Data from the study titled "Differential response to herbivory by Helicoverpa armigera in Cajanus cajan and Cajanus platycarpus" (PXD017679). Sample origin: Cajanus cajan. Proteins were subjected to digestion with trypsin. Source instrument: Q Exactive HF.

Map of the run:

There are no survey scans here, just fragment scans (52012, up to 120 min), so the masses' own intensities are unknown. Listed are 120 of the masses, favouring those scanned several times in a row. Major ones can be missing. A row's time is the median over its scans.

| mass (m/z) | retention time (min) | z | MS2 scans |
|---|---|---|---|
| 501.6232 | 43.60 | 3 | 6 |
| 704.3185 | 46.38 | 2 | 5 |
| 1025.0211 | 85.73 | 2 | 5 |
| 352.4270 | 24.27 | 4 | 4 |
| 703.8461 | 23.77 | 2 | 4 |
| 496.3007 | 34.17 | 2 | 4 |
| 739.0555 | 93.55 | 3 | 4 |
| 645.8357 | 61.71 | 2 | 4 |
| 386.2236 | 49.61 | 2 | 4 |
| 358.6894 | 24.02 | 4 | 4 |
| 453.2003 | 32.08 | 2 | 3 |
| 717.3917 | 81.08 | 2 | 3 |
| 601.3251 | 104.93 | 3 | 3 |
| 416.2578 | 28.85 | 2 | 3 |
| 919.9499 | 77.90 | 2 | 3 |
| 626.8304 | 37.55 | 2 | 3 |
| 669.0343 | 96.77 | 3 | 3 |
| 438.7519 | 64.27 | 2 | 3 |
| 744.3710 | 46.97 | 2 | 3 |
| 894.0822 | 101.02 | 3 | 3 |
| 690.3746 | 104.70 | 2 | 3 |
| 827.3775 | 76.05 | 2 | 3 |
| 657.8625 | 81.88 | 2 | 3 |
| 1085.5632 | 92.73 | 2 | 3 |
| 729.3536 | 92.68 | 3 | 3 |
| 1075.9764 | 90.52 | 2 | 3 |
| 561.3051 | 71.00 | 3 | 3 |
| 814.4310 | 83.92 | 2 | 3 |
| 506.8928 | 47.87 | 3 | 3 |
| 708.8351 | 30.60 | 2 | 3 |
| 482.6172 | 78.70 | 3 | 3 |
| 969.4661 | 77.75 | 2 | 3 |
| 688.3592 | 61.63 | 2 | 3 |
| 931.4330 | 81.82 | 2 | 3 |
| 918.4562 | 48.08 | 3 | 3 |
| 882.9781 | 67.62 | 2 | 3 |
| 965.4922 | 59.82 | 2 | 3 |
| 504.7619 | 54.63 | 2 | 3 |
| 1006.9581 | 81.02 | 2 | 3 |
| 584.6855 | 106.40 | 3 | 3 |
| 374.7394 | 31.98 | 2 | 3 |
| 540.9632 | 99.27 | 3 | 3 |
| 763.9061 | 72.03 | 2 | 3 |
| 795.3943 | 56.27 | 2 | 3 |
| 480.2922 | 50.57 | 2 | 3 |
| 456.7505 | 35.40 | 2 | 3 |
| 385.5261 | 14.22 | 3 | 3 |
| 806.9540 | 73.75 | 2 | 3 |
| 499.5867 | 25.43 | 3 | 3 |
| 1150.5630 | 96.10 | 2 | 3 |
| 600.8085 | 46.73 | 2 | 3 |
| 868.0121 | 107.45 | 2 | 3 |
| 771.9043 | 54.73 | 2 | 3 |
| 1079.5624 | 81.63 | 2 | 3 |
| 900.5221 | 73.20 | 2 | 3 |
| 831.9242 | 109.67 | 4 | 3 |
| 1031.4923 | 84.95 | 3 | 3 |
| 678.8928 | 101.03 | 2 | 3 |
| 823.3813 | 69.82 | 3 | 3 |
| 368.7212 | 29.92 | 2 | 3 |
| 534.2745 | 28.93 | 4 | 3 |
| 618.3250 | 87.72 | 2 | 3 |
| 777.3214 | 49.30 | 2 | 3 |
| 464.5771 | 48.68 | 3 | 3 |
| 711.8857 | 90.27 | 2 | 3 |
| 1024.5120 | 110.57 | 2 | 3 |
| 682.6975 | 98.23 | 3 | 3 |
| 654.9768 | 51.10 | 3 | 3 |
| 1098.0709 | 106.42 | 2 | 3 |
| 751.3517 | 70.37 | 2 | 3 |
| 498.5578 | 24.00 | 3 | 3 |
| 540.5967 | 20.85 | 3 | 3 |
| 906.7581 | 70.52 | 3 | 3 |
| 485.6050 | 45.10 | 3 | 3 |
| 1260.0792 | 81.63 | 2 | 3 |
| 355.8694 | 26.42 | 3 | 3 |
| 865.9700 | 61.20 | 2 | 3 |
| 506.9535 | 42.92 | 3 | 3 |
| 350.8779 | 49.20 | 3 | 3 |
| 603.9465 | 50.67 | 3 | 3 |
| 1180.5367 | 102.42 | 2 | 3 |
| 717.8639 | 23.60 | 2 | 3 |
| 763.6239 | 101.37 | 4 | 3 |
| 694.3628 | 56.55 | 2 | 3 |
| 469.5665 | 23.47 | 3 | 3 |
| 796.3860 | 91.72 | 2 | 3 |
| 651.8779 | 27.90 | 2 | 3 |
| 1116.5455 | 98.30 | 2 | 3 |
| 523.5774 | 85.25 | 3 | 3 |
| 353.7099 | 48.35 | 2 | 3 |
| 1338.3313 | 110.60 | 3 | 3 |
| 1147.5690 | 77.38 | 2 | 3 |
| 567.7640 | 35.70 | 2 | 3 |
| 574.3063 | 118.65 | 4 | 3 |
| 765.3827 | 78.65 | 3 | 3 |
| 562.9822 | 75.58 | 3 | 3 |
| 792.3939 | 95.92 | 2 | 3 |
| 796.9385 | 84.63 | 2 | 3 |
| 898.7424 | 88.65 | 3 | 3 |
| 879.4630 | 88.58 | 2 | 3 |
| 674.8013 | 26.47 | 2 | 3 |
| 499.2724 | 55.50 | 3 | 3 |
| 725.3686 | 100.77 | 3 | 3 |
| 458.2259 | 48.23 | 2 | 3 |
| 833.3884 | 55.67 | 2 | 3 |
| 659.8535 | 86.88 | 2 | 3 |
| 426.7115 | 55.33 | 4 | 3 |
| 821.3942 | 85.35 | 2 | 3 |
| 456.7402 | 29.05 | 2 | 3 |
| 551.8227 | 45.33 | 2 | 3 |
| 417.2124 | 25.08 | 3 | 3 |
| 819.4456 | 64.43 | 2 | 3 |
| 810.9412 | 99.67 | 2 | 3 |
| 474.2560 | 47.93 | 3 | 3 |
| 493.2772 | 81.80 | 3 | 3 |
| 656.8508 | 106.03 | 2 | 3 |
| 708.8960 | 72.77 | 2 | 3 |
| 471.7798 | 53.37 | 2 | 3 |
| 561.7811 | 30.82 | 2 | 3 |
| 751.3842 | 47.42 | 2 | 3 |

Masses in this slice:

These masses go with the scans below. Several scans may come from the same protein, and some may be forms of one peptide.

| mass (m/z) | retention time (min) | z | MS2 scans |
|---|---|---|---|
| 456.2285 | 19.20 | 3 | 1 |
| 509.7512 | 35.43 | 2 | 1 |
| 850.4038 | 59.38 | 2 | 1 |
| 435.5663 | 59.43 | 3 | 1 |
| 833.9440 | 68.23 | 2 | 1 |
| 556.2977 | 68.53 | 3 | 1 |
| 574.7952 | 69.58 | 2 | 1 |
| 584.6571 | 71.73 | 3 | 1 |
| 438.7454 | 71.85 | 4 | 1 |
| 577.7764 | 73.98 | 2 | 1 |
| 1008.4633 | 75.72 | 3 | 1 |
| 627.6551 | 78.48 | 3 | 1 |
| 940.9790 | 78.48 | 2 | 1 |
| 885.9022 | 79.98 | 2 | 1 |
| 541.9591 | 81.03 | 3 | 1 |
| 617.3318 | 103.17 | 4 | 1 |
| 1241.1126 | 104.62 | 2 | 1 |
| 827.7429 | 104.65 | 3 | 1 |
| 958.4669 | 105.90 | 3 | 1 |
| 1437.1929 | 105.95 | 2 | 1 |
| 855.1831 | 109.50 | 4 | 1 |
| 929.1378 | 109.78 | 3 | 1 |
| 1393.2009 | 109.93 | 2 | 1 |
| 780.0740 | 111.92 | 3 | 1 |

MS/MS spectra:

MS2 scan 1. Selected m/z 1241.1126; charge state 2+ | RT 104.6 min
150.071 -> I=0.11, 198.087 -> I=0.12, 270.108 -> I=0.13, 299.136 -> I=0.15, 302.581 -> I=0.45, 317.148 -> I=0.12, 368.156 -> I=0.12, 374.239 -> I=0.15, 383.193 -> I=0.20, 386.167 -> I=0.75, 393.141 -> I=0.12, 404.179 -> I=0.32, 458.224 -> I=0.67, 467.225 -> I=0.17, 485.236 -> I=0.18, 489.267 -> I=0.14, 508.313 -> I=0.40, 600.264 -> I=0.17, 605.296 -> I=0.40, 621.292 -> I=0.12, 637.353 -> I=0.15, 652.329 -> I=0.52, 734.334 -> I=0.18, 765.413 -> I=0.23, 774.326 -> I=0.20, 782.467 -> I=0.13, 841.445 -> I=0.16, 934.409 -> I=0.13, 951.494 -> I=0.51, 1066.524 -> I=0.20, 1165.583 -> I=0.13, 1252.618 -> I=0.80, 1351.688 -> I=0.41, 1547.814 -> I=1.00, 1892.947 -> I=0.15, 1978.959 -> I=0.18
Interpreted peaks: y13 = 1547.814, y10 = 1252.618, b4-H2O = 386.167, y5 = 652.329, y7 = 951.494, y11 = 1351.688, b4 = 404.179, y6 = 765.413, y8 = 1066.524, y17 = 1978.959, b5-H2O = 485.236, b3-H2O = 299.136, y3 = 374.239, y4 = 489.267, b9 = 934.409, y9 = 1165.583, int. YDN = 393.141, b3 = 317.148
Matches:
* STQSVSTNEPVVSVDWLYDNLK | very strong, 99%
Protein: Sulfurtransferase (KK1_036744, A0A151RH20)

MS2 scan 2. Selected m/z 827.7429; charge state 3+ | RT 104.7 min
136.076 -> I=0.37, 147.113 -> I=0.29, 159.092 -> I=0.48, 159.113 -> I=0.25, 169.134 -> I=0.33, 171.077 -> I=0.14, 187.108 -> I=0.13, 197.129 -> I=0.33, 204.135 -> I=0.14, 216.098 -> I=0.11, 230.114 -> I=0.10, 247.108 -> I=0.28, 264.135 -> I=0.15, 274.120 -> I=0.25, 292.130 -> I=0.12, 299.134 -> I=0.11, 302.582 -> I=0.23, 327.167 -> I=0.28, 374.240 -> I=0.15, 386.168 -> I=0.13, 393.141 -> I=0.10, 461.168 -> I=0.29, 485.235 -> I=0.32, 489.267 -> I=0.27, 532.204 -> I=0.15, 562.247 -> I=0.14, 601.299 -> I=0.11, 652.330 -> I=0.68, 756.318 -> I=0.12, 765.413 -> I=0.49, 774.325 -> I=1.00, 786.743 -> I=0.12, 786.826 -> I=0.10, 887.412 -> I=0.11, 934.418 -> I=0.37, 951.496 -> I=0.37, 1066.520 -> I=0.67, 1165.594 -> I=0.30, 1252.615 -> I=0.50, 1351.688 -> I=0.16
Same neutral mass as scan 1, at another charge and at about the same time. Shared peaks include that scan's y4, y5, y6, y7, y8, y9, y10 and y11.
Interpreted peaks: y5 = 652.330, y8 = 1066.520, y10 = 1252.615, y6 = 765.413, Imm-W = 159.092, y7 = 951.496, b9 = 934.418, Imm-Y = 136.076, int. PV-CO = 169.134, int. PV = 197.129, b5-H2O = 485.235, y9 = 1165.594, y1 = 147.113, y4 = 489.267, int. SV-CO = 159.113, y11 = 1351.688, y3 = 374.240, b2-H2O = 171.077, b4-H2O = 386.168, int. SV = 187.108, b3-H2O = 299.134, int. QS = 216.098, int. TQ = 230.114, int. YDN = 393.141
Matches:
* STQSVSTNEPVVSVDWLYDNLK | very strong, 99%
Protein: Sulfurtransferase (KK1_036744, A0A151RH20)

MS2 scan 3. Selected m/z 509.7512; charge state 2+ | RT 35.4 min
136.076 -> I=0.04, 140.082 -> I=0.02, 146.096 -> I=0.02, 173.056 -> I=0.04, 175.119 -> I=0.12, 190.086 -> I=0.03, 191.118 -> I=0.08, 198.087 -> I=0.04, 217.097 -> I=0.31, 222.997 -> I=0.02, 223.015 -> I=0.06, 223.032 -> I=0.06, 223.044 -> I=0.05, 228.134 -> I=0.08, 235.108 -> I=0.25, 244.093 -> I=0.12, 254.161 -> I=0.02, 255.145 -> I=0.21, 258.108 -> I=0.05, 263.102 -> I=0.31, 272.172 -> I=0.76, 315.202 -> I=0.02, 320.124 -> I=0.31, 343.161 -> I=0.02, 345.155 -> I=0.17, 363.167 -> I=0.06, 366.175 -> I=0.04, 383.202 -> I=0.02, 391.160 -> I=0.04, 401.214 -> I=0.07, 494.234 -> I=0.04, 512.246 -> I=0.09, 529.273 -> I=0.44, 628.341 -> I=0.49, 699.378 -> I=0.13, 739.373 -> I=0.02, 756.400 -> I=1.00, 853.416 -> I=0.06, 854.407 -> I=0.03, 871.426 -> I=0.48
Interpreted peaks: y7 = 756.400, y2 = 272.172, y5 = 628.341, y8 = 871.426, y4 = 529.273, b2 = 263.102, b3 = 320.124, a2 = 235.108, y2-NH3 = 255.145, y6 = 699.378, y1 = 175.119, int. DGA = 244.093, y4-NH3 = 512.246, int. VQ = 228.134, y3 = 401.214, y8-H2O = 853.416, a4 = 363.167, int. QE = 258.108, b4 = 391.160, int. DG = 173.056, y8-NH3 = 854.407, int. DGAV = 343.161, y7-NH3 = 739.373, y2-H2O = 254.161, y3-H2O = 383.202
Matches:
* FDGAVQEPR | very strong, 99%
Protein: Sulfurtransferase (KK1_036744, A0A151RH20)

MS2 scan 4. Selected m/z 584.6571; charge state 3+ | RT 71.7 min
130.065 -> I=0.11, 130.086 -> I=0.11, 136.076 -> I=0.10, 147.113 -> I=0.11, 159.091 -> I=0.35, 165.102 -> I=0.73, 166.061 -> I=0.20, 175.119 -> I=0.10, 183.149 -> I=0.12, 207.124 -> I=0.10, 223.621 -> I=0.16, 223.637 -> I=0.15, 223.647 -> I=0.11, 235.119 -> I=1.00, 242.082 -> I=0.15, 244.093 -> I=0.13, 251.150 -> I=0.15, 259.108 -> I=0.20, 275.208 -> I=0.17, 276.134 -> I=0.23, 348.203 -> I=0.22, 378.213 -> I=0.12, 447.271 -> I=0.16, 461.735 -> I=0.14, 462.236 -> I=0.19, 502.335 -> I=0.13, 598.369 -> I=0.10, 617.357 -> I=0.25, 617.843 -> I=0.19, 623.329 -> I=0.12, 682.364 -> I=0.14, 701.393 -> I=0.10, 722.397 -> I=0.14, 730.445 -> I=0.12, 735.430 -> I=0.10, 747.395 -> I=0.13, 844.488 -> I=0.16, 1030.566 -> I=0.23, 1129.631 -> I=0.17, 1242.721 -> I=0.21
Interpreted peaks: Imm-W = 159.091, y5 = 617.357, y8 = 1030.566, b2 = 276.134, int. PHL = 348.203, y10 = 1242.721, b2-NH3 = 259.108, y2 = 275.208, y9 = 1129.631, y7 = 844.488, int. PHLV = 447.271, b6 = 722.397, y4 = 502.335, int. PHLVWN = 747.395, b5 = 623.329, y6 = 730.445, y1-NH3 = 130.086, y1 = 147.113
Matches:
* FQPHLVWNLDQVKK | very strong, 99%
Protein: Sulfurtransferase (KK1_036744, A0A151RH20)

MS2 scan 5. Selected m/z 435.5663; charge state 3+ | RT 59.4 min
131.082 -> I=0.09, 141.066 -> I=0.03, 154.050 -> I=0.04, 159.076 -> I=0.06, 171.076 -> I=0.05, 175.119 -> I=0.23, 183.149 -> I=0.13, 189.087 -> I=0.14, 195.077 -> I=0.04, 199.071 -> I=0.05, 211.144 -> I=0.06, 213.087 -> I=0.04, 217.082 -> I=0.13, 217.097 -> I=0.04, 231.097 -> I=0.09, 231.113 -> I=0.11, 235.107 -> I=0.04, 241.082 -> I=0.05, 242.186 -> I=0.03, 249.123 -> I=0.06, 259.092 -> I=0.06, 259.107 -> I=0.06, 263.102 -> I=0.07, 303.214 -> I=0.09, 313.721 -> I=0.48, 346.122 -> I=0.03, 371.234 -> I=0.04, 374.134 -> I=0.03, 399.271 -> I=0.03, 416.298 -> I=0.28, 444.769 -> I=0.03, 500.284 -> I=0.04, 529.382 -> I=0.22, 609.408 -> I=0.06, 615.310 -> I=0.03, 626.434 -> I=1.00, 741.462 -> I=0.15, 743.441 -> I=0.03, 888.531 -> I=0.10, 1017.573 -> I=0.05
Interpreted peaks: y5 = 626.434, y5²⁺ = 313.721, y3 = 416.298, y1 = 175.119, y4 = 529.382, y6 = 741.462, int. SE-CO = 189.087, int. SE = 217.082, int. PL-CO = 183.149, y7 = 888.531, a2 = 131.082, int. EE-CO = 231.097, y2 = 303.214, int. FD = 263.102, int. PL = 211.144, y5-NH3 = 609.408, b2 = 159.076, int. EE = 259.092, y8 = 1017.573, int. SE-H2O = 199.071, int. EE-H2O = 241.082, int. DP = 213.087, y6²⁺ = 371.234, y8-H2O²⁺ = 500.284, int. FD-CO = 235.107, y7²⁺ = 444.769, int. SEE = 346.122, y3-NH3 = 399.271, int. LK = 242.186, b2-H2O = 141.066
Matches:
* ASEEFDPLLKR | very strong, 99%
Protein: PDZ domain-containing protein (KK1_021095, A0A151UC28)

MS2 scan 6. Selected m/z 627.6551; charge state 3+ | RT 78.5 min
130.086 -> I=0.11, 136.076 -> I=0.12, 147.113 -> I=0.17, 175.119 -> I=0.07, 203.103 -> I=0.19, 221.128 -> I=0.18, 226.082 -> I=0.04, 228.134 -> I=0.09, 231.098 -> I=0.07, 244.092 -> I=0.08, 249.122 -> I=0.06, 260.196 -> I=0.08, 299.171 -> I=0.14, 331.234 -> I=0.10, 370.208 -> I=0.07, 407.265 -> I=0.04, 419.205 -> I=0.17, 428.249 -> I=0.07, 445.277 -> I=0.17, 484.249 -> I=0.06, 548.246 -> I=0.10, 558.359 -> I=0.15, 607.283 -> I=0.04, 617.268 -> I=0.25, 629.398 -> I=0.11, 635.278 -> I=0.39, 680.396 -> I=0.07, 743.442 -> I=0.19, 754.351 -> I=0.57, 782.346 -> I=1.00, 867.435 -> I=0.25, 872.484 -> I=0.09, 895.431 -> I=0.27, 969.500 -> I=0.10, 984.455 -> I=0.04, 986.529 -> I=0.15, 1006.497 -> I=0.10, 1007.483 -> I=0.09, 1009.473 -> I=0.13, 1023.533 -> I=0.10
Interpreted peaks: b6 = 782.346, a6 = 754.351, b5 = 635.278, b7 = 895.431, b5-H2O = 617.268, a7 = 867.435, y7 = 743.442, y4 = 445.277, y1 = 147.113, b3 = 419.205, y9 = 986.529, y5 = 558.359, int. NAI = 299.171, b8 = 1009.473, y6 = 629.398, y1-NH3 = 130.086, b4 = 548.246, y9-NH3 = 969.500, y3 = 331.234, y8 = 872.484, int. IN = 228.134, int. NE = 244.092, y2 = 260.196, y4-NH3 = 428.249, int. AINA = 370.208, int. NE-H2O = 226.082, a5 = 607.283
Matches:
* RFDESFINENAINAIK | very strong, 99%
Protein: PDZ domain-containing protein (KK1_021095, A0A151UC28)

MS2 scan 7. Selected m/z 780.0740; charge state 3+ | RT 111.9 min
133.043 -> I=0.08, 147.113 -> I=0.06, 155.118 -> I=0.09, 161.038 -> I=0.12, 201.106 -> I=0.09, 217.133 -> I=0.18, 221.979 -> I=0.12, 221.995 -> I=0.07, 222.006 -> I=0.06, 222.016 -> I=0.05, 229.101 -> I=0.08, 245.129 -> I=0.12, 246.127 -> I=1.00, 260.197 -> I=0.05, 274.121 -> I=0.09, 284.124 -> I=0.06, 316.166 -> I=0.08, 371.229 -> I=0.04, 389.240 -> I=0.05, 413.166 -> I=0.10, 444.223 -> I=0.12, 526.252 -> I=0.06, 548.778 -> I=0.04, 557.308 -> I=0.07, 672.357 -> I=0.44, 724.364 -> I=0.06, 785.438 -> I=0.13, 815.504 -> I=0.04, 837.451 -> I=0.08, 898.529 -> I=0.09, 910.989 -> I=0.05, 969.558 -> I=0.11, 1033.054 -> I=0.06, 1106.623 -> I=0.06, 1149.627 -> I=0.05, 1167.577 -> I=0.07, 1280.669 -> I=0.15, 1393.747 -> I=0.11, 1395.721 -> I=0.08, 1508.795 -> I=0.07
Interpreted peaks: a2 = 246.127, y6 = 672.357, int. PF-CO = 217.133, y12 = 1280.669, y7 = 785.438, int. PFAQ = 444.223, int. PF = 245.129, y9 = 969.558, int. PADE = 413.166, b2 = 274.121, y8 = 898.529, int. PFA = 316.166, y13 = 1395.721, a1 = 133.043, int. PFAQL = 557.308, y14 = 1508.795, y10 = 1106.623, y19²⁺ = 1033.054, int. PADEL = 526.252, y1 = 147.113, int. PAD = 284.124, y2 = 260.197, y17²⁺ = 910.989, y3 = 389.240, y3-H2O = 371.229
Matches:
* C(cam)IPFAQLLDSSHALLPADELK | very strong, 99%
Protein: Sulfurtransferase (KK1_036744, A0A151RH20)

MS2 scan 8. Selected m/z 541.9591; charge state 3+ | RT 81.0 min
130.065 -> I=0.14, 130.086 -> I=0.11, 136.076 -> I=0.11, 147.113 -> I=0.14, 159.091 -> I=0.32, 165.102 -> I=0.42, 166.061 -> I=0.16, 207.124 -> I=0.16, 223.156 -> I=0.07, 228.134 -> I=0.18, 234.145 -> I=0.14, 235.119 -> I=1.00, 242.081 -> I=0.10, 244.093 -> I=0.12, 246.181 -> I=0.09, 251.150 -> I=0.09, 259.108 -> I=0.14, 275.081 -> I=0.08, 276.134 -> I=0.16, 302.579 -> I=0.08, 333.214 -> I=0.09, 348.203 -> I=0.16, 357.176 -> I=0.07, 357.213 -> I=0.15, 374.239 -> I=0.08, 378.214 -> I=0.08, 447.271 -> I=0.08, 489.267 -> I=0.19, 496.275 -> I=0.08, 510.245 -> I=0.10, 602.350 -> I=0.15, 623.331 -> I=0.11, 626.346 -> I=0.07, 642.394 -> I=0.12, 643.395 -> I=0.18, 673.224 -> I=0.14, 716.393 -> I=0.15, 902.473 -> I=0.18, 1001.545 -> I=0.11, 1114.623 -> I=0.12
Compared with scan 4, this peptide measures about 128.09 Da lighter. Recurring here: scan 4's b2, b5 and y1. Moved by the same mass: that scan's y4 to 374.239 (y3 here), y5 to 489.267 (y4 here), y6 to 602.350 (y5 here), y7 to 716.393 (y6 here), y8 to 902.473 (y7 here).
Interpreted peaks: Imm-W = 159.091, y4 = 489.267, y7 = 902.473, b2 = 276.134, int. PHL = 348.203, y6 = 716.393, y5 = 602.350, y3-NH3 = 357.213, y1 = 147.113, b2-NH3 = 259.108, y9 = 1114.623, y8 = 1001.545, y1-NH3 = 130.086, b5 = 623.331, b4 = 510.245, y2 = 246.181, int. PHLV = 447.271, y3 = 374.239, int. LDQ = 357.176, y10²⁺ = 626.346
Matches:
* FQPHLVWNLDQVK | very strong, 99%
Protein: Sulfurtransferase (KK1_036744, A0A151RH20)

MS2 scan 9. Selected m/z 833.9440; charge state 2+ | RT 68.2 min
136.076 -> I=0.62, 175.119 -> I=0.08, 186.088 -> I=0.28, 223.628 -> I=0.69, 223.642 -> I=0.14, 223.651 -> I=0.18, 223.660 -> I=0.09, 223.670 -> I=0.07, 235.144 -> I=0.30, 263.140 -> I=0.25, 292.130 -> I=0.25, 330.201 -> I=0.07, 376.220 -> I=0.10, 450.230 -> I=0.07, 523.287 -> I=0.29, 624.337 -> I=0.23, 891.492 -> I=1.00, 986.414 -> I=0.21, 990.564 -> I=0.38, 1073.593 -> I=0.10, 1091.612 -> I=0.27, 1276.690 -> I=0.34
Interpreted peaks: y8 = 891.492, Imm-Y = 136.076, y9 = 990.564, y12 = 1276.690, a2 = 235.144, y4 = 523.287, int. QG = 186.088, y10 = 1091.612, b2 = 263.140, int. YQ = 292.130, y5 = 624.337, y3 = 376.220, y10-H2O = 1073.593
Matches:
* VYQGQTVGPLTFQTK | very strong, 99%
Protein: Sulfurtransferase (KK1_036744, A0A151RH20)

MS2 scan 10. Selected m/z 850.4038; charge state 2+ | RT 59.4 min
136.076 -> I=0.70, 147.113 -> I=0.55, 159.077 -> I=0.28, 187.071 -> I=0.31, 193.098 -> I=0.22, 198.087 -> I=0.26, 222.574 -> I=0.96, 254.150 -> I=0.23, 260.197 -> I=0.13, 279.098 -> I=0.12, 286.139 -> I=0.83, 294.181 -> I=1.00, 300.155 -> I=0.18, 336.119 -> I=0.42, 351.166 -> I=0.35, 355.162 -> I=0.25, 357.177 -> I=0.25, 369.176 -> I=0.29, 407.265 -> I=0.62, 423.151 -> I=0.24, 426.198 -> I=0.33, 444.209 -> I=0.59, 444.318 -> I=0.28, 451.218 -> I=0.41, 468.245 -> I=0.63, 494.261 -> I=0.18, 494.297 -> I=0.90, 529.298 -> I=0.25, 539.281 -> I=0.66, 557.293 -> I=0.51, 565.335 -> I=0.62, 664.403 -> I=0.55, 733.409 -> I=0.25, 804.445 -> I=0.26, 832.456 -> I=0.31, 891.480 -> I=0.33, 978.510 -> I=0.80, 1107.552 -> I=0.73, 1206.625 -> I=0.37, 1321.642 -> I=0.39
Interpreted peaks: y10 = 978.510, y11 = 1107.552, Imm-Y = 136.076, y1 = 147.113, int. GYD = 336.119, y13 = 1321.642, y12 = 1206.625, y9 = 891.480, b2 = 159.077, y4 = 444.318, b3-H2O = 198.087, y8 = 804.445, y7 = 733.409, int. SGYD = 423.151, int. DAI = 300.155, y2 = 260.197
Matches:
* ASGYDVESSASSDAILK | very strong, 99%
Protein: Sulfurtransferase (KK1_036744, A0A151RH20)

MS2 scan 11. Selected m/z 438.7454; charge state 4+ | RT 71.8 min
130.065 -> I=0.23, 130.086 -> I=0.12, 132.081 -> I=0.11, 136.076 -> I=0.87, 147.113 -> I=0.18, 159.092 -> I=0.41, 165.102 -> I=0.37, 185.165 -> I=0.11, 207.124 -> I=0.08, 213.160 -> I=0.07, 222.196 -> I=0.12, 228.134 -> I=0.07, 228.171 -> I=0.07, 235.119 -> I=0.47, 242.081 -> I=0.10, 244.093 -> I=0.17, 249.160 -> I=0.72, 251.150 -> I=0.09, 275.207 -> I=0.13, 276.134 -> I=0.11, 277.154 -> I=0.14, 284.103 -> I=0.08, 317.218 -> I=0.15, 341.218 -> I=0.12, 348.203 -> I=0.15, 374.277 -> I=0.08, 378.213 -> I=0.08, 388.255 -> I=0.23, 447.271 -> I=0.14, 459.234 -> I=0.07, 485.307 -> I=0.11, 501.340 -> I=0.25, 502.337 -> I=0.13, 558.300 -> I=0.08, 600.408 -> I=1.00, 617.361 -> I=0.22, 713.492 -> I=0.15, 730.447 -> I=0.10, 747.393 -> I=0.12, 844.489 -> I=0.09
Same neutral mass as scan 4, at another charge and at about the same time. Recurring here: that scan's b2, y1, y2, y4, y5, y6 and y7.
Interpreted peaks: Imm-W = 159.092, y5 = 617.361, y1 = 147.113, int. PHL = 348.203, int. PHLV = 447.271, y2 = 275.207, y4 = 502.337, int. PHLVWN = 747.393, y1-NH3 = 130.086, y4-NH3 = 485.307, b2 = 276.134, y6 = 730.447, y7 = 844.489, y3 = 374.277
Matches:
* FQPHLVWNLDQVKK | very strong, 99%
Protein: Sulfurtransferase (KK1_036744, A0A151RH20)

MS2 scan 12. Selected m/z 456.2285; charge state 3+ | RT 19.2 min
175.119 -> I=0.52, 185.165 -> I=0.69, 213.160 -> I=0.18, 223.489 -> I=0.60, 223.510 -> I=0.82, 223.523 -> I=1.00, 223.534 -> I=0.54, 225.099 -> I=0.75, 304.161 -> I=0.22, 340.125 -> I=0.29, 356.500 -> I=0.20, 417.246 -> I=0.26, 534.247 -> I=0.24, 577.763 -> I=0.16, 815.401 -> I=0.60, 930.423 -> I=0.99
Interpreted peaks: y8 = 930.423, int. SH = 225.099, a2 = 185.165, y7 = 815.401, y1 = 175.119, int. SHD = 340.125, y3 = 417.246, y9²⁺ = 534.247, y2 = 304.161, y9³⁺ = 356.500, b2 = 213.160, y10²⁺ = 577.763
Matches:
* LVSHDSSSHIER | very strong, 99%
Protein: tRNA ligase phosphodiesterase domain-containing protein (KK1_022105, A0A151TN56)

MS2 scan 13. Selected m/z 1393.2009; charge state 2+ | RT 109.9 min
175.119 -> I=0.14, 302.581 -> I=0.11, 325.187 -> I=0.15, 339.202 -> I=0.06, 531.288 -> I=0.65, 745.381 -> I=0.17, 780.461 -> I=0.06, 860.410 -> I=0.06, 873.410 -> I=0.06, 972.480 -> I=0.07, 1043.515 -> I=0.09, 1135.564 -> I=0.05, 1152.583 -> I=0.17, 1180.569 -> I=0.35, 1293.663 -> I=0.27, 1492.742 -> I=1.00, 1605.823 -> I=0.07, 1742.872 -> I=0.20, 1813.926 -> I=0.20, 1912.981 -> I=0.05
Interpreted peaks: y14 = 1492.742, y5 = 531.288, b10 = 1180.569, b11 = 1293.663, y16 = 1742.872, y17 = 1813.926, y7 = 745.381, a10 = 1152.583, b3 = 325.187, y1 = 175.119, b9 = 1043.515, y15 = 1605.823, b8 = 972.480, b7 = 873.410, int. PIQ = 339.202, y8 = 860.410, y18 = 1912.981
Matches:
* NPIQEYQVAHIPGALFFDVDGIADR | strong, 90%
Protein: Sulfurtransferase (KK1_036744, A0A151RH20)

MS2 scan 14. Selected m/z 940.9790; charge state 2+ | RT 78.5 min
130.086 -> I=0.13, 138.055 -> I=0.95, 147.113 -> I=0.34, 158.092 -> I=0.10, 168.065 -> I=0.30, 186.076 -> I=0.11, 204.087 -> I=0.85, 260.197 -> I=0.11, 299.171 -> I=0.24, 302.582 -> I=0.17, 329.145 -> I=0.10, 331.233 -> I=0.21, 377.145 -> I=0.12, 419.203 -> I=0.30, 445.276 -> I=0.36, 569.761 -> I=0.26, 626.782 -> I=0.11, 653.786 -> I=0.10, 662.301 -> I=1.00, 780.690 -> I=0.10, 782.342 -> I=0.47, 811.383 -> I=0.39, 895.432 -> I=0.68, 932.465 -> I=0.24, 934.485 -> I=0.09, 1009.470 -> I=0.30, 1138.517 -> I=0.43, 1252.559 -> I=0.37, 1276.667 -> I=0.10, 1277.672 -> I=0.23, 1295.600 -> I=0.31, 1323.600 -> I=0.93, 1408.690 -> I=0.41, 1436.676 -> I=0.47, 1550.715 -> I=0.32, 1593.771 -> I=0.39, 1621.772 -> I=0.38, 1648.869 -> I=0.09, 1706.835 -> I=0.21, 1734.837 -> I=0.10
Same neutral mass as scan 6, at another charge and at about the same time. The peaks in common include that scan's b3, b6, b7, b8, y1, y2, y3 and y4.
Interpreted peaks: b11²⁺ = 662.301, b11 = 1323.600, b7 = 895.432, b12 = 1436.676, b6 = 782.342, b9 = 1138.517, a12 = 1408.690, b14²⁺ = 811.383, a14 = 1593.771, b14 = 1621.772, b10 = 1252.559, y4 = 445.276, y1 = 147.113, b13 = 1550.715, a11 = 1295.600, b8 = 1009.470, b3 = 419.203, b9²⁺ = 569.761, int. NAI = 299.171, precursor-NH3²⁺ = 932.465, y3 = 331.233, y15-H2O = 1706.835, y1-NH3 = 130.086, b10²⁺ = 626.782, y2 = 260.197, b11-NH3²⁺ = 653.786, b15 = 1734.837
Matches:
* RFDESFINENAINAIK | very strong, 99%
Protein: PDZ domain-containing protein (KK1_021095, A0A151UC28)

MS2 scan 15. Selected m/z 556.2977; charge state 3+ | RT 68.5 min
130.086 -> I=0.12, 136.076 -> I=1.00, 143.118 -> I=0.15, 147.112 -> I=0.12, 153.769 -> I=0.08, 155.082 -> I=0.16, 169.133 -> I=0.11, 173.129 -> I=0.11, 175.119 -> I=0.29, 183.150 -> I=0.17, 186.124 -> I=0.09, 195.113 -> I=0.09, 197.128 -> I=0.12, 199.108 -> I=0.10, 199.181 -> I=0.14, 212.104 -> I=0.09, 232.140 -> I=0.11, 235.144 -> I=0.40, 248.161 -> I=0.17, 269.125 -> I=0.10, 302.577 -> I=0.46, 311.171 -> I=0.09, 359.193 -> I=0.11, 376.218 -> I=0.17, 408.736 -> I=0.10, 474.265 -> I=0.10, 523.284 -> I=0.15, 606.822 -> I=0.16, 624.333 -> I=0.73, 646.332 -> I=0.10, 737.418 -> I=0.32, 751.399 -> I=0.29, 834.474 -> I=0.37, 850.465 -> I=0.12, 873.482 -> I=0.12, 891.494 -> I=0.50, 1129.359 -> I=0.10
The same neutral mass as scan 9, in a different charge state and at about the same time. The peaks in common include that scan's y3, y4, y5 and y8.
Interpreted peaks: Imm-Y = 136.076, y5 = 624.333, y8 = 891.494, a2 = 235.144, y7 = 834.474, y6 = 737.418, y2 = 248.161, y3 = 376.218, int. GP = 155.082, y4 = 523.284, y1-NH3 = 130.086, y8-H2O = 873.482, y1 = 147.112, y3-NH3 = 359.193, y7-H2O²⁺ = 408.736
Matches:
* VYQGQTVGPLTFQTK | very strong, 99%
Protein: Sulfurtransferase (KK1_036744, A0A151RH20)

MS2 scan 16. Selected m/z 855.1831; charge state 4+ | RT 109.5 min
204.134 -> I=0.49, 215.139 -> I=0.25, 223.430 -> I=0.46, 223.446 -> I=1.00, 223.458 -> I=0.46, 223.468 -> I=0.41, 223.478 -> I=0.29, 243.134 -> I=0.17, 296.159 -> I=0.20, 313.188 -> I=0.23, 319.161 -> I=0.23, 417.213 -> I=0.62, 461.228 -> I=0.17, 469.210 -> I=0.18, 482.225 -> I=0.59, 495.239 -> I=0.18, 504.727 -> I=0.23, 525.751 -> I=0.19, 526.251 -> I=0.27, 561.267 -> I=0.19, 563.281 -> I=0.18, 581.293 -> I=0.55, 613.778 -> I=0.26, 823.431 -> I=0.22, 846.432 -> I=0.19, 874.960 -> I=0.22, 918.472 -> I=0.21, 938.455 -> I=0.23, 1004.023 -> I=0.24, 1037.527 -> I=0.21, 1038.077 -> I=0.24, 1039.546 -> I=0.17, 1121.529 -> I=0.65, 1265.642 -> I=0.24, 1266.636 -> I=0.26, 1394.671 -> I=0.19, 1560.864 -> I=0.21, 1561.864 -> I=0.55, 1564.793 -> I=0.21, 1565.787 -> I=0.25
Interpreted peaks: b10 = 1121.529, y4 = 482.225, y5 = 581.293, y2 = 204.134, b9²⁺ M+1 = 526.251, y11 M+1 = 1266.636, y14 M+1 = 1565.787, y11 = 1265.642, y3 = 319.161, int. AAAV = 313.188, y16²⁺ = 874.960, y17²⁺ = 918.472, y14 = 1564.793, y12 = 1394.671, b9²⁺ = 525.751, b10²⁺ = 561.267, y5-H2O = 563.281, b4 = 495.239, b8²⁺ = 461.228
Matches:
* LPHM(ox)LPSEEAFAAAVSALGIENKDDLVVYDGK via the M+2 peak | strong, 85%
* anything else | very weak, 15%
Protein: Sulfurtransferase (KK1_036744, A0A151RH20)

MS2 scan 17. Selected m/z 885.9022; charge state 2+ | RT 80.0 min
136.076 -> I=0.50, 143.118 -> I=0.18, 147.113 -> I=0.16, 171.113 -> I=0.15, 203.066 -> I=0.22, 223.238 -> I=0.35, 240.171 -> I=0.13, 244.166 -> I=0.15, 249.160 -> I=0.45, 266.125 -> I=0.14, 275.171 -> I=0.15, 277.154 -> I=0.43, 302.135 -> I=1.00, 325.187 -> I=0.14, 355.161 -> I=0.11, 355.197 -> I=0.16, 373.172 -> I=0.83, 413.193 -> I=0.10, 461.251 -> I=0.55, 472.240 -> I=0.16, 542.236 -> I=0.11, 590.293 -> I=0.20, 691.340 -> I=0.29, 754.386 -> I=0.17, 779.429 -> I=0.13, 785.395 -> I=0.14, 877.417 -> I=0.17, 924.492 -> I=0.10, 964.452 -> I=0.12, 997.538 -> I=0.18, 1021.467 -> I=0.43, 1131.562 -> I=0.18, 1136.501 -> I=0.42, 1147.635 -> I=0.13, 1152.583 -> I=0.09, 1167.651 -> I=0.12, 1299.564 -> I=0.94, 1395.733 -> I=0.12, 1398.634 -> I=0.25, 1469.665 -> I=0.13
Interpreted peaks: b3 = 302.135, y11 = 1299.564, b4 = 373.172, y4 = 461.251, Imm-Y = 136.076, y9 = 1021.467, y10 = 1136.501, y6 = 691.340, y12 = 1398.634, b2 = 203.066, y5 = 590.293, int. VA-CO = 143.118, y7 = 877.417, b5 = 472.240, y1 = 147.113, int. VA = 171.113, y3 = 275.171, y13 = 1469.665, y8 = 964.452, b4-H2O = 355.161
Matches:
* SDVAVYDGSWTEWGAK | very strong, 99%
Protein: Sulfurtransferase (KK1_036744, A0A151RH20)

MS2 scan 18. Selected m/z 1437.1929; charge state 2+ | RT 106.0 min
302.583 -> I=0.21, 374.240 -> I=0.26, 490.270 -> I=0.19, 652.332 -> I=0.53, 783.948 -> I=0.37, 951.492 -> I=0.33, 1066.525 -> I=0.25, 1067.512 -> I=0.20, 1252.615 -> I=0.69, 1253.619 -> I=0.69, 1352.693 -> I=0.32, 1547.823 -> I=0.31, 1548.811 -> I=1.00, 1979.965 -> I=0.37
Compared with scan 1, the neutral mass is about 392.16 Da heavier. The peaks in common include that scan's y3, y5, y7, y8, y10 and y13.
Interpreted peaks: y10 M+1 = 1253.619, y10 = 1252.615, y5 = 652.332, y7 = 951.492, y13 = 1547.823, y3 = 374.240, y8 = 1066.525
Matches:
* GATYSTQSVSTNEPVVSVDWLYDNLK | weak, 60%
* anything else | weak, 40%
Protein: Sulfurtransferase (KK1_036744, A0A151RH20), if the peptide is right

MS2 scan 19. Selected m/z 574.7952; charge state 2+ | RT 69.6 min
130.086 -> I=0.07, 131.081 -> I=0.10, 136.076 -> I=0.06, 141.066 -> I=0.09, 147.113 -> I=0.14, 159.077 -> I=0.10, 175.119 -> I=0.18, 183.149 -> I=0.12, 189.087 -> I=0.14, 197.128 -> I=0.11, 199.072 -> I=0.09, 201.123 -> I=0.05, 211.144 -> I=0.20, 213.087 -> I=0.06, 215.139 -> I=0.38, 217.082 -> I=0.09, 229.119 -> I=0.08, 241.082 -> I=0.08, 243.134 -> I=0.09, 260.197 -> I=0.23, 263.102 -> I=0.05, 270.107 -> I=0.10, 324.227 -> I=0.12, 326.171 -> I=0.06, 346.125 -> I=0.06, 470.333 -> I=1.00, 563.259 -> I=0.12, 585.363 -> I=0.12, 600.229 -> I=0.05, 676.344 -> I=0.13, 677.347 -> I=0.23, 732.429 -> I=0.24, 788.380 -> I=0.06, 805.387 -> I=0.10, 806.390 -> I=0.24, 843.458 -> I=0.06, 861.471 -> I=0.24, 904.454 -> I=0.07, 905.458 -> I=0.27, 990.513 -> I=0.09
Compared with scan 5, this peptide measures about 156.10 Da lighter. Shared peaks include that scan's b2. Shifted by that mass: scan 5's y2 to 147.113 (y1 here), y3 to 260.197 (y2 here), y5 to 470.333 (y4 here), y6 to 585.363 (y5 here), y7 to 732.429 (y6 here).
Interpreted peaks: y4 = 470.333, y6 = 732.429, y7 = 861.471, y2 = 260.197, int. PL = 211.144, int. SE-CO = 189.087, y1 = 147.113, y5 = 585.363, int. PLL = 324.227, int. PL-CO = 183.149, a2 = 131.081, b3-H2O = 270.107, b2 = 159.077, int. SE-H2O = 199.072, b2-H2O = 141.066, y8 = 990.513, int. SE = 217.082, y1-NH3 = 130.086, int. SEE = 346.125, int. DPL = 326.171, y7-H2O = 843.458, int. DP = 213.087, int. FD = 263.102
Matches:
* ASEEFDPLLK | very strong, 99%
Protein: PDZ domain-containing protein (KK1_021095, A0A151UC28)

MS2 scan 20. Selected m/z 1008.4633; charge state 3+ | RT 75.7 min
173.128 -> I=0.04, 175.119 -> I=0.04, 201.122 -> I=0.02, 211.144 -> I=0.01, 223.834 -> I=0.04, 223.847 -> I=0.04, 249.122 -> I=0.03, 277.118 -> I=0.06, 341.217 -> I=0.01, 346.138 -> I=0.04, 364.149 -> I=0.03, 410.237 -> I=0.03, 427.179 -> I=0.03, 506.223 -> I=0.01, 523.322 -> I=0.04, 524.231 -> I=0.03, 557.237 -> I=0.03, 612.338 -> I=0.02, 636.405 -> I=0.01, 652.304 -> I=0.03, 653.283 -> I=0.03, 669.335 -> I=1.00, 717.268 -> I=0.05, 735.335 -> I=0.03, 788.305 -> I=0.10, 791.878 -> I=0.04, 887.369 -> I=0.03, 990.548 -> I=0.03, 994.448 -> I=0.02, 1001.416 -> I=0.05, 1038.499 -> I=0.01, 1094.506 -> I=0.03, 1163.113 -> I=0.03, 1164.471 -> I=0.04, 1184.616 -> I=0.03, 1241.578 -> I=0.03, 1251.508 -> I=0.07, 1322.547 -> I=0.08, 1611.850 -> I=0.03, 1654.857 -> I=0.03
Interpreted peaks: y6 = 788.305, y11 = 1322.547, y10 = 1251.508, b2 = 277.118, y5 = 717.268, y8 = 1001.416, b3-H2O = 346.138, y9 = 1164.471, y7 = 887.369, y4 = 557.237, a2 = 249.122, b3 = 364.149, int. PEEA = 427.179
Matches:
* FESILGSKPEPEEASVASYNVAC(cam)C(cam)YSK via the M+1 peak | strong, 90%
Protein: PDZ domain-containing protein (KK1_021095, A0A151UC28)

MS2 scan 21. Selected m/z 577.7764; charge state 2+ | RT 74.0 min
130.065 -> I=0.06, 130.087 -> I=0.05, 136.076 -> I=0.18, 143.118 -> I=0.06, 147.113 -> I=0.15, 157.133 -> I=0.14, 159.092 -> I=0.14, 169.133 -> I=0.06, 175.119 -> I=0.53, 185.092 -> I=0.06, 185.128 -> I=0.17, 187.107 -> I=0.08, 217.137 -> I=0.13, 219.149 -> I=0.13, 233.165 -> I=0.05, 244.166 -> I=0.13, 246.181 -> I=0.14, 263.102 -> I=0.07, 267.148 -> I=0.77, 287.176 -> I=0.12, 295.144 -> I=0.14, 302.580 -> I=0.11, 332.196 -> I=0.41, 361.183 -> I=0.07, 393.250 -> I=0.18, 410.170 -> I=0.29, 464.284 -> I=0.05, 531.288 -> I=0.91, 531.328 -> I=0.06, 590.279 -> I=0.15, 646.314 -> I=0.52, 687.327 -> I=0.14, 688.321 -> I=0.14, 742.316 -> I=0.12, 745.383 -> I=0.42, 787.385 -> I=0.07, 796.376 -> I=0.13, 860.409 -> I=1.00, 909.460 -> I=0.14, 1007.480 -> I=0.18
Relative to scan 13, the neutral mass is about 1630.85 Da lighter. The peaks in common include scan 13's y1, y5, y7 and y8.
Interpreted peaks: y8 = 860.409, y5 = 531.288, a2 = 267.148, y1 = 175.119, y6 = 646.314, y7 = 745.383, b3 = 410.170, y9 = 1007.480, int. IA = 185.128, int. IA-CO = 157.133, b2 = 295.144, int. FD = 263.102, y3 = 361.183
Matches:
* FFDVDGIADR | very strong, 99%
Protein: Sulfurtransferase (KK1_036744, A0A151RH20)

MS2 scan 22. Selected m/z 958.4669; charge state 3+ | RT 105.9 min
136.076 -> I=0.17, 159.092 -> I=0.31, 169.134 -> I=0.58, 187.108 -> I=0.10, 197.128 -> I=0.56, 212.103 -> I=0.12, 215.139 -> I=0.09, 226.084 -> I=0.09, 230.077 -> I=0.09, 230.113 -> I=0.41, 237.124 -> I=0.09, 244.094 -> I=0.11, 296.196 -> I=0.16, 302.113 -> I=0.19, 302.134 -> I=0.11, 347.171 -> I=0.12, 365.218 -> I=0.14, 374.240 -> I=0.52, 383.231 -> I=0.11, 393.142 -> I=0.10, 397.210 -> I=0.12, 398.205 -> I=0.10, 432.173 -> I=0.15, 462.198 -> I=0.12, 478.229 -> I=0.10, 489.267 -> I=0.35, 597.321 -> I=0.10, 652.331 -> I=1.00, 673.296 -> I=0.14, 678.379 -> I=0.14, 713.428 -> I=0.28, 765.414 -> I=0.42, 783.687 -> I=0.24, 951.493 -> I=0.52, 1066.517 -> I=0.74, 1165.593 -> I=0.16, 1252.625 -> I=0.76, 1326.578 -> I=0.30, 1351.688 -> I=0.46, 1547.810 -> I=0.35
Relative to scan 1, this peptide measures about 392.17 Da heavier. The peaks in common include that scan's y5, y6, y7, y8, y9, y10, y11 and y13. Shifted by that mass: scan 1's b9 to 1326.578 (b13 here).
Interpreted peaks: y5 = 652.331, y10 = 1252.625, y8 = 1066.517, int. PV-CO = 169.134, int. PV = 197.128, y7 = 951.493, y3 = 374.240, y11 = 1351.688, y6 = 765.414, b3 = 230.113, y4 = 489.267, y13 = 1547.810, Imm-W = 159.092, b13 = 1326.578, int. DW = 302.113, Imm-Y = 136.076, int. PVV = 296.196, y9 = 1165.593, int. STNE = 432.173, b3-H2O = 212.103, b5-H2O = 462.198, int. PVVS = 383.231, int. NE = 244.094, int. SVD = 302.134, int. YDN = 393.142, int. SV = 187.108, int. PVVSVD = 597.321, int. NE-H2O = 226.084, int. DN = 230.077
Matches:
* GATYSTQSVSTNEPVVSVDWLYDNLK | strong, 90%
Protein: Sulfurtransferase (KK1_036744, A0A151RH20)

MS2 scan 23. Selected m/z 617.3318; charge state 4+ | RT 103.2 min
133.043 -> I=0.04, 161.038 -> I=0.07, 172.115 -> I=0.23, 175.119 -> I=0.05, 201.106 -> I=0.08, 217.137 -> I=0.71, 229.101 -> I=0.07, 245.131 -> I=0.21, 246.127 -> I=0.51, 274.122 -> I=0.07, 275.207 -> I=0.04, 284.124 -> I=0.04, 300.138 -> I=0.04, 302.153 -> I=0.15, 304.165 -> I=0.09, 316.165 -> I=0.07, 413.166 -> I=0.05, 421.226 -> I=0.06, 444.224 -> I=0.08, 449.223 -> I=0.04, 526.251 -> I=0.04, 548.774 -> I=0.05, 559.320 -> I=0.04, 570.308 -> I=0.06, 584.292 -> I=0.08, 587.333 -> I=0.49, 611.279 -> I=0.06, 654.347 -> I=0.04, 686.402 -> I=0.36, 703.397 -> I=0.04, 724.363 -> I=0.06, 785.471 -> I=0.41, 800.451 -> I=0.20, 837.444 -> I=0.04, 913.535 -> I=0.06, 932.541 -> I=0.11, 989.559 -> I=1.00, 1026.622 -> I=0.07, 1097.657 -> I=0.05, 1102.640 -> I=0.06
Compared with scan 7, the neutral mass is about 128.10 Da heavier. Recurring here: that scan's b2. Shifted by that mass: that scan's y1 to 275.207 (y2 here), y6 to 800.451 (y7 here), y7 to 913.535 (y8 here), y8 to 1026.622 (y9 here), y9 to 1097.657 (y10 here).
Interpreted peaks: a2 = 246.127, y7 = 800.451, b2 = 274.122, y9 = 1026.622, y8 = 913.535, y10 = 1097.657, a1 = 133.043, y2 = 275.207, y6 = 703.397
Matches:
* C(cam)IPFAQLLDSSHALLPADELKK | strong, 90%
Protein: Sulfurtransferase (KK1_036744, A0A151RH20)

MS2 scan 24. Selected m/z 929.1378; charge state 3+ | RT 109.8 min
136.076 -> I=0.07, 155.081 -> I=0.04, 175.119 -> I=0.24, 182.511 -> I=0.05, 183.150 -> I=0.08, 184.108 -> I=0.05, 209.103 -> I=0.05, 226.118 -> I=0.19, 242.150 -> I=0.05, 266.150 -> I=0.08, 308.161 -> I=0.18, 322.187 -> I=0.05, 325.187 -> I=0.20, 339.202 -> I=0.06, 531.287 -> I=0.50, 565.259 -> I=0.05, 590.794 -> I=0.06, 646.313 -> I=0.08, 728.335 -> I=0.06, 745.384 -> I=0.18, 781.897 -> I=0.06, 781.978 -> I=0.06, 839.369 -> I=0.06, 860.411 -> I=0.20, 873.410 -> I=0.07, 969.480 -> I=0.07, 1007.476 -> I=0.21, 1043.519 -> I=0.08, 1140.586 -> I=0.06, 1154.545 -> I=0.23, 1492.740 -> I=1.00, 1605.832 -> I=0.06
Same neutral mass as scan 13, in a different charge state and at about the same time. The peaks in common include that scan's b7, b9, y1, y5, y7, y8, y14 and y15.
Interpreted peaks: y14 = 1492.740, y5 = 531.287, y1 = 175.119, y10 = 1154.545, y9 = 1007.476, b3 = 325.187, y8 = 860.411, int. PGA = 226.118, b3-NH3 = 308.161, y7 = 745.384, y6 = 646.313, y5²⁺ = 266.150, b9 = 1043.519, Imm-Y = 136.076, b7 = 873.410, y15 = 1605.832, int. PIQ = 339.202, b10²⁺ = 590.794, b6-NH3 = 728.335, int. AH = 209.103, b5-NH3 = 565.259, int. AHI = 322.187, a2 = 184.108, int. IQ = 242.150, int. PG = 155.081
Matches:
* NPIQEYQVAHIPGALFFDVDGIADR | very strong, 99%
Protein: Sulfurtransferase (KK1_036744, A0A151RH20)

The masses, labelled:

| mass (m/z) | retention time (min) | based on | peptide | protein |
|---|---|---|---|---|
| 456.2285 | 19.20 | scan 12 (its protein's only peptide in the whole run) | LVSHDSSSHIER | tRNA ligase phosphodiesterase domain-containing protein (A0A151TN56) (rests on one peptide) |
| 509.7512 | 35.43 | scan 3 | FDGAVQEPR | Sulfurtransferase (A0A151RH20) |
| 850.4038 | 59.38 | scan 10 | ASGYDVESSASSDAILK | Sulfurtransferase (A0A151RH20) |
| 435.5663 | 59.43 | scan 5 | ASEEFDPLLKR | PDZ domain-containing protein (A0A151UC28) |
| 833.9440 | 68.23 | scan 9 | VYQGQTVGPLTFQTK | Sulfurtransferase (A0A151RH20) |
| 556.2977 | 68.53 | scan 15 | VYQGQTVGPLTFQTK | Sulfurtransferase (A0A151RH20) |
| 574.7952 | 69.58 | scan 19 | ASEEFDPLLK | PDZ domain-containing protein (A0A151UC28) |
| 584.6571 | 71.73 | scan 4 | FQPHLVWNLDQVKK | Sulfurtransferase (A0A151RH20) |
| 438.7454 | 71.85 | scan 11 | FQPHLVWNLDQVKK | Sulfurtransferase (A0A151RH20) |
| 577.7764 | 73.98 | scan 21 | FFDVDGIADR | Sulfurtransferase (A0A151RH20) |
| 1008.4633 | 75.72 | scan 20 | FESILGSKPEPEEASVASYNVAC(cam)C(cam)YSK via the M+1 peak | PDZ domain-containing protein (A0A151UC28) |
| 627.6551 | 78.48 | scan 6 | RFDESFINENAINAIK | PDZ domain-containing protein (A0A151UC28) |
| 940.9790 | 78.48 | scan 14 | RFDESFINENAINAIK | PDZ domain-containing protein (A0A151UC28) |
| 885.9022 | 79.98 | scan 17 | SDVAVYDGSWTEWGAK | Sulfurtransferase (A0A151RH20) |
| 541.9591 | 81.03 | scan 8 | FQPHLVWNLDQVK | Sulfurtransferase (A0A151RH20) |
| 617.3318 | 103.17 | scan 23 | C(cam)IPFAQLLDSSHALLPADELKK | Sulfurtransferase (A0A151RH20) |
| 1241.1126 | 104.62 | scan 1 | STQSVSTNEPVVSVDWLYDNLK | Sulfurtransferase (A0A151RH20) |
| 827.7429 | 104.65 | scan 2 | STQSVSTNEPVVSVDWLYDNLK | Sulfurtransferase (A0A151RH20) |
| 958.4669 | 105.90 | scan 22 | GATYSTQSVSTNEPVVSVDWLYDNLK | Sulfurtransferase (A0A151RH20) |
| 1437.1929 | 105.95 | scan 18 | GATYSTQSVSTNEPVVSVDWLYDNLK (uncertain) | Sulfurtransferase (A0A151RH20), if the peptide is right |
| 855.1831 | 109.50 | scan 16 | LPHM(ox)LPSEEAFAAAVSALGIENKDDLVVYDGK via the M+2 peak | Sulfurtransferase (A0A151RH20) |
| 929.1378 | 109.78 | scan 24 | NPIQEYQVAHIPGALFFDVDGIADR | Sulfurtransferase (A0A151RH20) |
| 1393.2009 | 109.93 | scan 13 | NPIQEYQVAHIPGALFFDVDGIADR | Sulfurtransferase (A0A151RH20) |
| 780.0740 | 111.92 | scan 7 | C(cam)IPFAQLLDSSHALLPADELK | Sulfurtransferase (A0A151RH20) |

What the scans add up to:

- Scans 1, 2, 3, 4, 7, 8, 9, 10, 11, 13, 15, 16, 17, 21, 22, 23 and 24: 13 peptides of Sulfurtransferase (KK1_036744, A0A151RH20). These scans cover residues 9-34, 53-77, 81-112, 144-160, 171-199, 217-225, 238-259 and 295-310 of its 318 residues. Scan 18 may belong here too.
- Scans 5, 6, 14, 19 and 20: 4 peptides of PDZ domain-containing protein (KK1_021095, A0A151UC28). These scans cover residues 242-268 and 304-329 of its 337 residues.